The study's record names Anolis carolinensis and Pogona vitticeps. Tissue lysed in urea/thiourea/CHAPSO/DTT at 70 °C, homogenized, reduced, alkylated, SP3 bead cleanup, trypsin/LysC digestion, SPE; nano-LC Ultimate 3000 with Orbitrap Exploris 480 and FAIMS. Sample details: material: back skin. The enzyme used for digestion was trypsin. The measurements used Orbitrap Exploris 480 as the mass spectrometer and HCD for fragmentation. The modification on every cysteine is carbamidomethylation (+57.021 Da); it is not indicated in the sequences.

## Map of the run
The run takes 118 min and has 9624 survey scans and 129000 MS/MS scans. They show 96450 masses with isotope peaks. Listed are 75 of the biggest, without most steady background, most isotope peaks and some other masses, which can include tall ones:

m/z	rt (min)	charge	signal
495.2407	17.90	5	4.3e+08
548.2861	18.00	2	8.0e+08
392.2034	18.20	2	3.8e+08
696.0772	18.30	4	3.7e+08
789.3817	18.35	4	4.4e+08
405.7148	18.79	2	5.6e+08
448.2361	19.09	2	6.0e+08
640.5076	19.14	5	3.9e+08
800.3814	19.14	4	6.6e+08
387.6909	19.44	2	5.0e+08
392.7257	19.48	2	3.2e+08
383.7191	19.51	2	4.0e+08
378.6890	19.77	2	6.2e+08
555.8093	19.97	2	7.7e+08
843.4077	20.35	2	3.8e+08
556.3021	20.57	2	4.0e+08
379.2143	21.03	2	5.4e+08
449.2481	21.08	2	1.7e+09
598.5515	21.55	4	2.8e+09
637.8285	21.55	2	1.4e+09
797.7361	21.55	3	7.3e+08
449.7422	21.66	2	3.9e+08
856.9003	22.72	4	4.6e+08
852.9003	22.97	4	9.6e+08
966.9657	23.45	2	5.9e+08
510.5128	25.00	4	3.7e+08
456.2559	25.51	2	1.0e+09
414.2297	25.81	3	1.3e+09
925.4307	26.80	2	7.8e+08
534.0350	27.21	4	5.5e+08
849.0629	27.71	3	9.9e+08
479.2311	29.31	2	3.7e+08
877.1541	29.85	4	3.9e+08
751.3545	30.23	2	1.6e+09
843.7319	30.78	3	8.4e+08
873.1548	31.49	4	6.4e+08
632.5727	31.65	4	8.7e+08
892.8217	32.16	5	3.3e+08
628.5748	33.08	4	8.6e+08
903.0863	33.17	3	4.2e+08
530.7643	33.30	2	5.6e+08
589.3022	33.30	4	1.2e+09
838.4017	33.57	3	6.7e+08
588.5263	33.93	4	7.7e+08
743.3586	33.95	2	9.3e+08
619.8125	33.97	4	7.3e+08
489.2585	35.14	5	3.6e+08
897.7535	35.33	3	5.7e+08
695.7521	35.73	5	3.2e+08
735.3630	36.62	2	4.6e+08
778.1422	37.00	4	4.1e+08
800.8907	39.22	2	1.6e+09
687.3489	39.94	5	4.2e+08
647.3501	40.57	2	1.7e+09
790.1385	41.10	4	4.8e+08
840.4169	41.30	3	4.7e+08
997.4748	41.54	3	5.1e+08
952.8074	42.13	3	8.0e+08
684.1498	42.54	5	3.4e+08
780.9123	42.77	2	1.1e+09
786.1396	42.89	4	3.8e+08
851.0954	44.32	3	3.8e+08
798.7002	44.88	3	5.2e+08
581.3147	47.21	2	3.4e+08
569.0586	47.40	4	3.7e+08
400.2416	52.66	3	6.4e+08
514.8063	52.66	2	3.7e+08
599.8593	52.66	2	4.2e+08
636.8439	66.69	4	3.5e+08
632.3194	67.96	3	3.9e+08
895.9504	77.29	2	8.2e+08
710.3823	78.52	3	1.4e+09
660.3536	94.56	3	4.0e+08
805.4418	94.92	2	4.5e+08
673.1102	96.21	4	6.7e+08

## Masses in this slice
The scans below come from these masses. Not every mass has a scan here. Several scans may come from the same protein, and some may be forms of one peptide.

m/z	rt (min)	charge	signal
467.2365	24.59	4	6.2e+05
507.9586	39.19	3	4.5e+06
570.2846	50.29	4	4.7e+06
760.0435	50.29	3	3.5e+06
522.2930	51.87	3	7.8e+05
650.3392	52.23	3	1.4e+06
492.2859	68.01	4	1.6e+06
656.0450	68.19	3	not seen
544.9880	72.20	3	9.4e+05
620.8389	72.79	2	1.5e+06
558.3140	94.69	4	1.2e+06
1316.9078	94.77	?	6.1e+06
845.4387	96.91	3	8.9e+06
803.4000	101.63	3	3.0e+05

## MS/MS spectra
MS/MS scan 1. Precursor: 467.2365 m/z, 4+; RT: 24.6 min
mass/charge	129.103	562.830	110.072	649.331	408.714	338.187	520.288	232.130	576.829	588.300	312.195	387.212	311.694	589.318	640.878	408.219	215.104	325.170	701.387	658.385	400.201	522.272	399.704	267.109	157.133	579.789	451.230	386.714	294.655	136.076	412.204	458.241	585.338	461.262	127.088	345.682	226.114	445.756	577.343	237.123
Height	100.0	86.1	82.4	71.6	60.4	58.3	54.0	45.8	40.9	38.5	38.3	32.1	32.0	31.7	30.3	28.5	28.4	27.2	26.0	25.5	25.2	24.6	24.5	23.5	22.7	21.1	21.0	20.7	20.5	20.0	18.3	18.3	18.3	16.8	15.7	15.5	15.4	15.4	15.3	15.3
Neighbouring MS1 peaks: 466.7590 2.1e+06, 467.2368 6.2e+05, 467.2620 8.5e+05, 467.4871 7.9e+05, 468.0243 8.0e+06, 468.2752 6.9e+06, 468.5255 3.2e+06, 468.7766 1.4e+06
Ion assignments:
| m/z | ion |
|---|---|
| 110.072 | H immonium |
| 136.076 | Y immonium |
| 267.109 | b_2 |
| 325.170 | y_5++ |
| 338.187 | y_2 |
| 345.682 | b_6-H2O++ |
| 412.204 | b_7++ |
| 451.230 | b_4 |
| 522.272 | y_9++ |
| 579.789 | y_10++ |
| 649.331 | y_5 |
Possible identities: {"HEALKEN[Deamidated]GVTHPVDYR": 0.40}

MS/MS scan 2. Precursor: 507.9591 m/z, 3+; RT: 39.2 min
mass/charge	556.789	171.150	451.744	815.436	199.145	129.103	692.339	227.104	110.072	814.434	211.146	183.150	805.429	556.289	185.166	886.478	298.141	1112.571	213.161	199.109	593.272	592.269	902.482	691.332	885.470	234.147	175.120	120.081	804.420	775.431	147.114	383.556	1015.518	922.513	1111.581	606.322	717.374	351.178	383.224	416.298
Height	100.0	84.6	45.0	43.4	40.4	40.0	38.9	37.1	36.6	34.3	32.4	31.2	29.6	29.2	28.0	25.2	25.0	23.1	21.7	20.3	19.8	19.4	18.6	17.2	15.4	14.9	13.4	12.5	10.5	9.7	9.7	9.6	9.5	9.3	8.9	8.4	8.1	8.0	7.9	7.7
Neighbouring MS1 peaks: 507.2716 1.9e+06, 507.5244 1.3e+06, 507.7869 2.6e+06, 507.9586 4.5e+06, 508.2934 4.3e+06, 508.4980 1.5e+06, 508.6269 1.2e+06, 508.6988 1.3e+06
Ion assignments:
| m/z | ion |
|---|---|
| 129.103 | y_1-H2O |
| 147.114 | y_1 |
| 171.150 | a_2 |
| 199.145 | b_2 |
| 234.147 | y_2 |
| 298.141 | int. PEA |
| 556.289 | y_10++ |
| 717.374 | y_6 |
| 814.434 | y_7 |
| 885.470 | y_8 |
| 1111.581 | y_10 |
Possible identities: {"VVLVPEAPPKEESK": 0.99}

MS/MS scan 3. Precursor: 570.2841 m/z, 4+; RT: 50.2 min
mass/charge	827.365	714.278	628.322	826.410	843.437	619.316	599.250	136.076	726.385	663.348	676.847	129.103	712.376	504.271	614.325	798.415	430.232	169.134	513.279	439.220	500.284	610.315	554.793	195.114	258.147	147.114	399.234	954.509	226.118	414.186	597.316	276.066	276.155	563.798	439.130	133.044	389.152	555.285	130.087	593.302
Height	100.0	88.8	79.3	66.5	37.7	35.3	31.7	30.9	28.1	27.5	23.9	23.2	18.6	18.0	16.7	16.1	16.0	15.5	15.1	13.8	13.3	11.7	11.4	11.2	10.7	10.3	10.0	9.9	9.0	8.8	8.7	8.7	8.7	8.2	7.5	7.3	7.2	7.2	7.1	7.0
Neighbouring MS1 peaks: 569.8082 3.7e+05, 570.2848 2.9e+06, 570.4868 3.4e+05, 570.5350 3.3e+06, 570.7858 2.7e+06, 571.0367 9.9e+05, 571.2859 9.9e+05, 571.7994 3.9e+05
Ion assignments:
| m/z | ion |
|---|---|
| 129.103 | y_1-H2O |
| 130.087 | y_1-NH3 |
| 133.044 | C(cam) immonium |
| 136.076 | Y immonium |
| 147.114 | y_1 |
| 258.147 | y_2-H2O |
| 276.066 | int. DC |
| 276.155 | y_2 |
| 389.152 | int. IDC |
| 399.234 | b_3 |
| 414.186 | y_6++ |
| 430.232 | int. KATE |
| 439.130 | int. DCY |
| 439.220 | y_3 |
| 500.284 | b_4 |
| 504.271 | b_8-H2O++ |
| 513.279 | b_8++ |
| 554.793 | b_9-H2O++ |
| 555.285 | b_9-NH3++ |
| 563.798 | b_9++ |
| 599.250 | y_4 |
| 619.316 | b_10-H2O++ |
| 628.322 | b_10++ |
| 663.348 | b_5 |
| 676.847 | b_11++ |
| 714.278 | y_5 |
| 726.385 | b_12++ |
| 798.415 | a_6 |
| 826.410 | b_6 |
| 827.365 | y_6 |
| 954.509 | b_7 |
Possible identities: {"RLETYYKATEPVIDCYEK": 0.99}

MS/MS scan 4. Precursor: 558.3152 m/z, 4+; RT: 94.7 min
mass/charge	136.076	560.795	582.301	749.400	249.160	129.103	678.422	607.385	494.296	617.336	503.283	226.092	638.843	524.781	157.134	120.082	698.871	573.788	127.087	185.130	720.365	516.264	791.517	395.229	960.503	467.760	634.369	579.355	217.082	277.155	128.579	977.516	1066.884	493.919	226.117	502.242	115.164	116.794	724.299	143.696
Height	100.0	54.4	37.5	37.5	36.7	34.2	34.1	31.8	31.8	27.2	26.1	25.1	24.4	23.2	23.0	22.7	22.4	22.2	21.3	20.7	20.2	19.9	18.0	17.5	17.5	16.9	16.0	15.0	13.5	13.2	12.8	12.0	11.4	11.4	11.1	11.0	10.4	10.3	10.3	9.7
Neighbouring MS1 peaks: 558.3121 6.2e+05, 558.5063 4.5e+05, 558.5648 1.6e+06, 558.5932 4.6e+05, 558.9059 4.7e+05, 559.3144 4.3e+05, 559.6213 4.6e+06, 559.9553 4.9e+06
Ion assignments:
| m/z | ion |
|---|---|
| 136.076 | Y immonium |
| 157.134 | a_2 |
| 185.130 | b_2 |
| 217.082 | int. DT |
| 249.160 | int. LY-CO |
| 277.155 | int. LY |
| 395.229 | int. PPSL |
| 516.264 | y_9-NH3++ |
| 524.781 | y_9++ |
| 573.788 | y_10-NH3++ |
| 579.355 | b_6 |
| 582.301 | y_10++ |
| 607.385 | int. PPSLVL |
| 617.336 | y_5-NH3 |
| 634.369 | y_5 |
| 638.843 | y_11++ |
| 678.422 | b_7 |
| 720.365 | y_12++ |
| 749.400 | y_6 |
| 791.517 | b_8 |
| 960.503 | y_8-NH3 |
| 977.516 | y_8 |
Possible identities: {"IAPPSLVLYIDAGK[Carbamyl]DTMVKR": 0.55}

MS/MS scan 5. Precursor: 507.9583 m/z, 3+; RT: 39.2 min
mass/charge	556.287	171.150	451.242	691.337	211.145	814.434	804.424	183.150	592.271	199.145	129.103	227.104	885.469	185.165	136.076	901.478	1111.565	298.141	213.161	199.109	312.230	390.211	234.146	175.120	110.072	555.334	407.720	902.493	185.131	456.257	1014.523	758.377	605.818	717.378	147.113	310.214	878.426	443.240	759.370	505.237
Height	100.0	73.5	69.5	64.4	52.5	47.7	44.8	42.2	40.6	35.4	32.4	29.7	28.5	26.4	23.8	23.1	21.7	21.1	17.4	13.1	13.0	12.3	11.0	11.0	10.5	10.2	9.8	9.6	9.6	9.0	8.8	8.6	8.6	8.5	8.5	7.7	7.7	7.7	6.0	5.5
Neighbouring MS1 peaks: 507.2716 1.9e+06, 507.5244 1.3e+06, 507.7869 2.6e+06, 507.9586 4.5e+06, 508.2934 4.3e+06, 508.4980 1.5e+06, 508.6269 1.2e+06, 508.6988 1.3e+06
The same precursor as scan 2 and at about the same time. Shared peaks include that scan's b_2, y_1, y_2, y_6, y_7, y_8, y_10 and y_10++.
Ion assignments:
| m/z | ion |
|---|---|
| 129.103 | y_1-H2O |
| 147.113 | y_1 |
| 171.150 | a_2 |
| 199.145 | b_2 |
| 234.146 | y_2 |
| 298.141 | int. PEA |
| 310.214 | int. LVP |
| 312.230 | b_3 |
| 407.720 | y_7++ |
| 443.240 | y_8++ |
| 556.287 | y_10++ |
| 605.818 | y_11++ |
| 717.378 | y_6 |
| 814.434 | y_7 |
| 885.469 | y_8 |
| 1014.523 | y_9 |
| 1111.565 | y_10 |
Possible identities: {"VVLVPEAPPKEESK": 0.99}

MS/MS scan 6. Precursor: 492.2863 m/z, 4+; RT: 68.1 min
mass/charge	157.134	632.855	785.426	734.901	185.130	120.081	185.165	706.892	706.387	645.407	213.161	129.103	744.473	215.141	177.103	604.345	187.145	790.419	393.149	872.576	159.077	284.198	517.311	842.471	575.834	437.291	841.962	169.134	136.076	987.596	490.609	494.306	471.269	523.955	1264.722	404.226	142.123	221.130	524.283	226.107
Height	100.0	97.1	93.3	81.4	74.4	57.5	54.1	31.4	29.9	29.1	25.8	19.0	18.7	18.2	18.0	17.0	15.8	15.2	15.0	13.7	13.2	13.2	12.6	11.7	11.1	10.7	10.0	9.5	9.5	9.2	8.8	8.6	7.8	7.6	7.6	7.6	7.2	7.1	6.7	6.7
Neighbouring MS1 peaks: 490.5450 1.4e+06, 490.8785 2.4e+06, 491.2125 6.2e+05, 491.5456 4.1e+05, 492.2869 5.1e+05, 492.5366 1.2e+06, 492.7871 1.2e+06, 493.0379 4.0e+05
Ion assignments:
| m/z | ion |
|---|---|
| 120.081 | F immonium |
| 136.076 | Y immonium |
| 157.134 | a_2 |
| 159.077 | int. TG |
| 185.130 | b_2 |
| 185.165 | int. LV-CO |
| 187.145 | int. LT-CO |
| 213.161 | int. LV |
| 215.141 | int. LT |
| 284.198 | b_3 |
| 404.226 | y_3 |
| 471.269 | y_12+++ |
| 494.306 | y_8++ |
| 517.311 | y_4 |
| 523.955 | y_14+++ |
| 575.834 | y_9++ |
| 604.345 | y_10++ |
| 632.855 | y_11++ |
| 645.407 | y_5 |
| 706.387 | y_12++ |
| 706.892 | y_12++ M+1 |
| 734.901 | y_13++ |
| 744.473 | y_6 |
| 785.426 | y_14++ |
| 841.962 | y_15++ |
| 842.471 | y_15++ M+1 |
| 872.576 | y_7 |
| 987.596 | y_8 |
| 1264.722 | y_11 |
Possible identities: {"ALVLTGFGGYDKVKLQTR": 0.99}

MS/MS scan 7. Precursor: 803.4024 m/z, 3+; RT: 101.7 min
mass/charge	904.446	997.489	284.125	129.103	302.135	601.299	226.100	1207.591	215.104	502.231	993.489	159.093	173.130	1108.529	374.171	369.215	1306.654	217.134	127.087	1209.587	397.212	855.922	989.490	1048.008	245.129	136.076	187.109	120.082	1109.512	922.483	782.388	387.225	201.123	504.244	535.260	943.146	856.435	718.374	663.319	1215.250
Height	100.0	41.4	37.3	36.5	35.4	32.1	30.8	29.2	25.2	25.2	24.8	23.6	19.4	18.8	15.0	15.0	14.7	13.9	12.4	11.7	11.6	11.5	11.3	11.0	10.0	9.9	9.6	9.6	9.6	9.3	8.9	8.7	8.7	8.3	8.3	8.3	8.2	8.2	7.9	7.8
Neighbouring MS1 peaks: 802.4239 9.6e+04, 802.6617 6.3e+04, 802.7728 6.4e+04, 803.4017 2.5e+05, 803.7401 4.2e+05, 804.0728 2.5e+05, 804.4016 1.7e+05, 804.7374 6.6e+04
Ion assignments:
| m/z | ion |
|---|---|
| 120.082 | F immonium |
| 129.103 | y_1-H2O |
| 159.093 | W immonium |
| 173.130 | int. SI-CO |
| 187.109 | a_2 |
| 201.123 | int. SI |
| 215.104 | b_2 |
| 217.134 | int. PF-CO |
| 245.129 | int. PF |
| 284.125 | b_3-H2O |
| 302.135 | b_3 |
| 374.171 | int. PFE |
| 397.212 | b_4-H2O |
| 502.231 | int. DSIW |
| 535.260 | y_4 |
| 601.299 | b_5 |
| 663.319 | y_5 |
| 782.388 | y_13++ |
| 855.922 | y_14++ |
| 904.446 | y_15++ |
| 993.489 | y_8 |
| 997.489 | y_16++ |
| 1108.529 | y_9 |
| 1207.591 | y_10 |
| 1306.654 | y_11 |
Possible identities: {"VDSIWPFEQVVDAMKQMQEK": 0.90}

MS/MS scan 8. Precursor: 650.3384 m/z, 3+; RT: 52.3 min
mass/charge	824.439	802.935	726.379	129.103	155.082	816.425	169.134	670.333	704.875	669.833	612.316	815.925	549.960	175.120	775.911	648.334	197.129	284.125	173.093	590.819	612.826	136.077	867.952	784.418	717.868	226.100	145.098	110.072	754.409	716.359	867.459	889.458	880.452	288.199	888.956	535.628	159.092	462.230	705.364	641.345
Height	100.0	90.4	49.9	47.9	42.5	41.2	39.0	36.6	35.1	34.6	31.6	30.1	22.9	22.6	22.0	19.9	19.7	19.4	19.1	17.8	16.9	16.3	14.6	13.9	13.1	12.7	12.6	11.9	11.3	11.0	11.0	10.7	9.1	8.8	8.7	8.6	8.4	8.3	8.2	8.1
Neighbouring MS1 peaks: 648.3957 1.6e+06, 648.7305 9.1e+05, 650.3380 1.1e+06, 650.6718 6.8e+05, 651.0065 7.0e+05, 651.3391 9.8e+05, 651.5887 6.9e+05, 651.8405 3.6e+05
Ion assignments: none
Possible identities: no confident match

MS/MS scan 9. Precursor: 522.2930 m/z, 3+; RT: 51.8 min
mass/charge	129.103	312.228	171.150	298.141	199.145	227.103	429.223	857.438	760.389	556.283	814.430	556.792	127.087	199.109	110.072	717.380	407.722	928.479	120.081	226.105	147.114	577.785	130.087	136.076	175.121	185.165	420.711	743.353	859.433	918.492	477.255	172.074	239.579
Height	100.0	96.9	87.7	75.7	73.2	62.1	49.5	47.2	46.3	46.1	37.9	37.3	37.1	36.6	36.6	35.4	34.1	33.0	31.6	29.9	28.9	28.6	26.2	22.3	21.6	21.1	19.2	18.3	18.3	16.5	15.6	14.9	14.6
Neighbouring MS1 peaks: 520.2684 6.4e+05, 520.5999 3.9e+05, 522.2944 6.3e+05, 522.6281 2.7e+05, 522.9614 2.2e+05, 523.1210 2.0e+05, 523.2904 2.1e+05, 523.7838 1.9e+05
Compared with scan 2, the neutral mass is about 43.00 Da heavier. Recurring here: scan 2's b_2 and y_1. Shifted by that mass, divided by the ion's charge: that scan's y_6 to 760.389, y_7 to 857.438, y_8 to 928.479, y_10++ to 577.785.
Ion assignments:
| m/z | ion |
|---|---|
| 129.103 | y_1-H2O |
| 130.087 | y_1-NH3 |
| 147.114 | y_1 |
| 171.150 | a_2 |
| 199.109 | int. PE-CO |
| 199.145 | b_2 |
| 227.103 | int. PE |
| 298.141 | int. PEA |
| 312.228 | b_3 |
| 420.711 | y_7-NH3++ |
| 429.223 | y_7++ |
| 577.785 | y_10++ |
| 743.353 | y_6-NH3 |
| 760.389 | y_6 |
| 857.438 | y_7 |
| 928.479 | y_8 |
Possible identities: {"VVLVPEAPPK[Carbamyl]EESK": 0.85}

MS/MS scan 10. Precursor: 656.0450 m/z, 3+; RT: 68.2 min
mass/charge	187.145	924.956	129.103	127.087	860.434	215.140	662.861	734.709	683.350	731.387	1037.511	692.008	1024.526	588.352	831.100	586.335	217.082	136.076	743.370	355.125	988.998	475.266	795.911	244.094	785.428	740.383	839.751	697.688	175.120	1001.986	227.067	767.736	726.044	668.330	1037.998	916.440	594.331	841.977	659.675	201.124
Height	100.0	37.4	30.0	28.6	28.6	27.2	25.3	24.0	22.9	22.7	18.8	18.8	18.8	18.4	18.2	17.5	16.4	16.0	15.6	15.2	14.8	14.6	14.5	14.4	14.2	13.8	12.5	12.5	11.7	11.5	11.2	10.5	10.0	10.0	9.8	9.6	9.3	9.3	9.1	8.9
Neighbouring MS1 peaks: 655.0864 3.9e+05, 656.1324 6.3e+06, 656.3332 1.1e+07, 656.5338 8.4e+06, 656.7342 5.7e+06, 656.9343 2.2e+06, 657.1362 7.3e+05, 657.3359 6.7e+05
Ion assignments:
| m/z | ion |
|---|---|
| 136.076 | Y immonium |
| 175.120 | y_1 |
| 785.428 | y_14++ |
| 841.977 | y_15++ |
Possible identities: {"ALVLTGFGGYDKVKLQTR": 0.60}

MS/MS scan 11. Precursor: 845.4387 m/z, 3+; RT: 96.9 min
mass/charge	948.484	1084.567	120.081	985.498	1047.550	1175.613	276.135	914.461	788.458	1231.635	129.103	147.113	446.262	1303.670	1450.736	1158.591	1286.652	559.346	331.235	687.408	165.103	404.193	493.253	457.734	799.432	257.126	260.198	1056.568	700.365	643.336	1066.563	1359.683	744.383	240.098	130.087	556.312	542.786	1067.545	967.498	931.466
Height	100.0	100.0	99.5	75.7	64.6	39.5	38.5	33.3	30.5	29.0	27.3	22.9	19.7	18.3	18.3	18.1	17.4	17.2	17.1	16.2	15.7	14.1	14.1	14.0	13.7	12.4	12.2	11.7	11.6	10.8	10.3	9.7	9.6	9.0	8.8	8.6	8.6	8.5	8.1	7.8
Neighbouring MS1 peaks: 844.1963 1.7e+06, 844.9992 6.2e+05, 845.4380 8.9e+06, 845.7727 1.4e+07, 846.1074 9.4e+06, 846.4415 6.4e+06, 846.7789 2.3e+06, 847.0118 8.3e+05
Ion assignments:
| m/z | ion |
|---|---|
| 120.081 | F immonium |
| 129.103 | y_1-H2O |
| 130.087 | y_1-NH3 |
| 147.113 | y_1 |
| 257.126 | int. QQ |
| 260.198 | y_2 |
| 276.135 | int. FQ |
| 331.235 | y_3 |
| 404.193 | int. FQQ |
| 446.262 | y_4 |
| 457.734 | b_9++ |
| 493.253 | b_10++ |
| 542.786 | b_11++ |
| 556.312 | b_5 |
| 559.346 | y_5 |
| 643.336 | y_11-H2O++ |
| 687.408 | y_6 |
| 700.365 | b_7 |
| 744.383 | b_14++ |
| 788.458 | y_7 |
| 799.432 | b_8 |
| 914.461 | b_9 |
| 931.466 | y_8-NH3 |
| 948.484 | y_8 |
| 985.498 | b_10 |
| 1047.550 | y_9 |
| 1056.568 | a_11 |
| 1066.563 | b_11-H2O |
| 1067.545 | b_11-NH3 |
| 1084.567 | b_11 |
| 1158.591 | y_10-NH3 |
| 1175.613 | y_10 |
| 1231.635 | b_12 |
| 1286.652 | y_11-NH3 |
| 1303.670 | y_11 |
| 1359.683 | b_13 |
| 1450.736 | y_12 |
Possible identities: {"KINAEGSVDAVFQQVCTQLDALK": 0.99}

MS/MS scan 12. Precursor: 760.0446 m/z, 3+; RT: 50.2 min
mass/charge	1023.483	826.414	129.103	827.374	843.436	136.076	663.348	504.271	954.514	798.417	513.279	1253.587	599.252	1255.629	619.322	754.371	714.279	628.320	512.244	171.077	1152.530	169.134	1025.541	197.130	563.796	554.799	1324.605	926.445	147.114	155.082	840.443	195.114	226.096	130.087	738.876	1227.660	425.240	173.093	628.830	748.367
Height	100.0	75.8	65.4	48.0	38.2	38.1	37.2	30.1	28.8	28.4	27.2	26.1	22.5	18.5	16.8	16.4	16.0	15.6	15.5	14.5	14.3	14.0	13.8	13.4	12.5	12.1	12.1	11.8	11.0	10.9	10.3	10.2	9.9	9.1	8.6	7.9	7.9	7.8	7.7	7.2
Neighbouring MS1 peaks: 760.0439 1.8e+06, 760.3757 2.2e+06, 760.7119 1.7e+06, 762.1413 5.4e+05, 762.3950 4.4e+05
The same neutral mass as scan 3, in a different charge state and at about the same time. Recurring here: that scan's b_7, b_8++, b_9++, b_10++, y_1, y_4, y_5 and y_6.
Ion assignments:
| m/z | ion |
|---|---|
| 129.103 | y_1-H2O |
| 130.087 | y_1-NH3 |
| 136.076 | Y immonium |
| 147.114 | y_1 |
| 155.082 | int. AT-H2O |
| 169.134 | int. PV-CO |
| 173.093 | int. AT |
| 197.130 | int. PV |
| 425.240 | int. PVID |
| 504.271 | b_8-H2O++ |
| 512.244 | y_8++ |
| 513.279 | b_8++ |
| 554.799 | b_9-H2O++ |
| 563.796 | b_9++ |
| 599.252 | y_4 |
| 619.322 | b_10-H2O++ |
| 628.320 | b_10++ |
| 663.348 | b_5 |
| 714.279 | y_5 |
| 754.371 | prec-NH3+++ |
| 798.417 | a_6 |
| 826.414 | b_6 |
| 827.374 | y_6 |
| 840.443 | b_14++ |
| 926.445 | y_7 |
| 954.514 | b_7 |
| 1023.483 | y_8 |
| 1025.541 | b_8 |
| 1152.530 | y_9 |
| 1253.587 | y_10 |
| 1255.629 | b_10 |
| 1324.605 | y_11 |
Possible identities: {"RLETYYKATEPVIDCYEK": 0.99}

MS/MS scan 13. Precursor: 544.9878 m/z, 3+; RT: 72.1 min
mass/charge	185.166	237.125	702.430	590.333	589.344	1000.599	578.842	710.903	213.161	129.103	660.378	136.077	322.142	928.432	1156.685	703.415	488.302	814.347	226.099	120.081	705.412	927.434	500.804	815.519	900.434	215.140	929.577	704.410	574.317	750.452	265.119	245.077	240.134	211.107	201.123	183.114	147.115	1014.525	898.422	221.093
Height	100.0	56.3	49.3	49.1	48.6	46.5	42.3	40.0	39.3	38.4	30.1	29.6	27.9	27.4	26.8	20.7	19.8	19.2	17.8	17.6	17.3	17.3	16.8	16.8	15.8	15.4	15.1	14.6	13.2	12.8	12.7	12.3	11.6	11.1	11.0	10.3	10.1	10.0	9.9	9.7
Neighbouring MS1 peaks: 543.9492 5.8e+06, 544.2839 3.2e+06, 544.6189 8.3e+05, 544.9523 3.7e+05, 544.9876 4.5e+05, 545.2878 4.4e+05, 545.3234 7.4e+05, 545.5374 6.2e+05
Ion assignments:
| m/z | ion |
|---|---|
| 129.103 | y_1-H2O |
| 136.077 | Y immonium |
| 147.115 | y_1 |
| 183.114 | int. VT-H2O |
| 185.166 | a_2 |
| 201.123 | int. VT |
| 213.161 | b_2 |
| 215.140 | int. LT |
| 221.093 | int. YG |
| 237.125 | int. TY-CO |
| 265.119 | int. TY |
| 322.142 | int. TYG |
| 488.302 | y_4 |
| 500.804 | y_9++ |
| 578.842 | y_11++ |
| 589.344 | y_5 |
| 660.378 | y_12++ |
| 702.430 | y_6 |
| 704.410 | b_7 |
| 710.903 | y_13++ |
| 815.519 | y_7 |
| 929.577 | y_8 |
| 1000.599 | y_9 |
| 1156.685 | y_11 |
Possible identities: {"LVTYGVANLLTGQRK": 0.99}

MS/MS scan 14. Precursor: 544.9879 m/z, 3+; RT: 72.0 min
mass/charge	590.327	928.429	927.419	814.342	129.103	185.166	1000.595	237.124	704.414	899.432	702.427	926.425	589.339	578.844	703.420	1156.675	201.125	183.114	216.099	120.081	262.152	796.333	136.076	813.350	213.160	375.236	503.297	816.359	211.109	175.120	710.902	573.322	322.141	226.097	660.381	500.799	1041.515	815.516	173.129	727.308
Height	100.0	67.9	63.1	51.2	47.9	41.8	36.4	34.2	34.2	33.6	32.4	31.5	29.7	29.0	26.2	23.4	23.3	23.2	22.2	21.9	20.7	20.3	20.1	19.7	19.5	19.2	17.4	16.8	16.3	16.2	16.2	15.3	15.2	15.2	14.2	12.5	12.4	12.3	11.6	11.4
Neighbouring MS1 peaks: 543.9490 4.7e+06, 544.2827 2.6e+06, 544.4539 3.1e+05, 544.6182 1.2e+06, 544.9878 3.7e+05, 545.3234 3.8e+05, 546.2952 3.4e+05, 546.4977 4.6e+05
The same precursor as scan 13 and at about the same time. Recurring here: scan 13's y_6, y_7, y_9, y_9++, y_11, y_11++, y_12++ and y_13++.
Ion assignments:
| m/z | ion |
|---|---|
| 129.103 | y_1-H2O |
| 136.076 | Y immonium |
| 185.166 | a_2 |
| 213.160 | b_2 |
| 322.141 | int. TYG |
| 500.799 | y_9++ |
| 578.844 | y_11++ |
| 589.339 | y_5 |
| 660.381 | y_12++ |
| 702.427 | y_6 |
| 710.902 | y_13++ |
| 815.516 | y_7 |
| 1000.595 | y_9 |
| 1156.675 | y_11 |
Possible identities: {"LVTYGVANLLTGQRK": 0.99}

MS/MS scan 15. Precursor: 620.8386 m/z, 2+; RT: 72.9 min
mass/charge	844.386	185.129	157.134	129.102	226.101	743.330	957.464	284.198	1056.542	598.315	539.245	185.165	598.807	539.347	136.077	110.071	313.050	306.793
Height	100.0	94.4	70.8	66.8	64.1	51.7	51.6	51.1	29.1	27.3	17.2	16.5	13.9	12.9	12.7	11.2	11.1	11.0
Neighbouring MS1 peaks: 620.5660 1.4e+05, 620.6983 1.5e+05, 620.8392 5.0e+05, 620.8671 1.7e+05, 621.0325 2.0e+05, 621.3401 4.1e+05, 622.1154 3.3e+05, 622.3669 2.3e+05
Ion assignments:
| m/z | ion |
|---|---|
| 129.102 | y_1-H2O |
| 136.077 | Y immonium |
| 157.134 | a_2 |
| 185.129 | b_2 |
| 284.198 | b_3 |
| 539.245 | y_5 |
| 743.330 | y_7 |
| 844.386 | y_8 |
| 957.464 | y_9 |
| 1056.542 | y_10 |
Possible identities: {"ALVLTGFGGYDK": 0.90}

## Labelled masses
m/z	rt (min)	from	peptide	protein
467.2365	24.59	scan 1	HEALKEN[Deamidated]GVTHPVDYR (only a guess)	VAT1, if the peptide is right
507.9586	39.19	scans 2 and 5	VVLVPEAPPKEESK	VAT1
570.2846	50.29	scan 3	RLETYYKATEPVIDCYEK	AK1
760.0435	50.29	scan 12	RLETYYKATEPVIDCYEK	AK1
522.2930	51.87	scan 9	VVLVPEAPPK[Carbamyl]EESK	VAT1
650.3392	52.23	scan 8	no label	-
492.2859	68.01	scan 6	ALVLTGFGGYDKVKLQTR	VAT1
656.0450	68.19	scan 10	ALVLTGFGGYDKVKLQTR (uncertain)	VAT1, if the peptide is right
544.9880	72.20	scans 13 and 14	LVTYGVANLLTGQRK	VAT1
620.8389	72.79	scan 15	ALVLTGFGGYDK	VAT1
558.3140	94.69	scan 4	IAPPSLVLYIDAGK[Carbamyl]DTMVKR (uncertain)	AK1, if the peptide is right
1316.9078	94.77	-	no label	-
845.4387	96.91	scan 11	KINAEGSVDAVFQQVCTQLDALK	AK1
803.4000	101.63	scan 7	VDSIWPFEQVVDAMKQMQEK	VAT1

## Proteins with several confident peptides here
- Scans 2, 5, 6, 7, 9, 13, 14 and 15: 5 peptides of Synaptic vesicle membrane protein VAT-1 homolog (VAT1, A0ABM5GRB8). These scans cover residues 71-88, 305-319, 381-400 and 406-419 of its 423 residues. Scans 1 and 10 may belong here too.
- Scans 3, 11 and 12: 2 peptides of Adenylate kinase isoenzyme 1 (AK1, A0A6J0TPN0). These scans cover residues 150-167 and 173-195 of its 195 residues. Scan 4 may belong here too.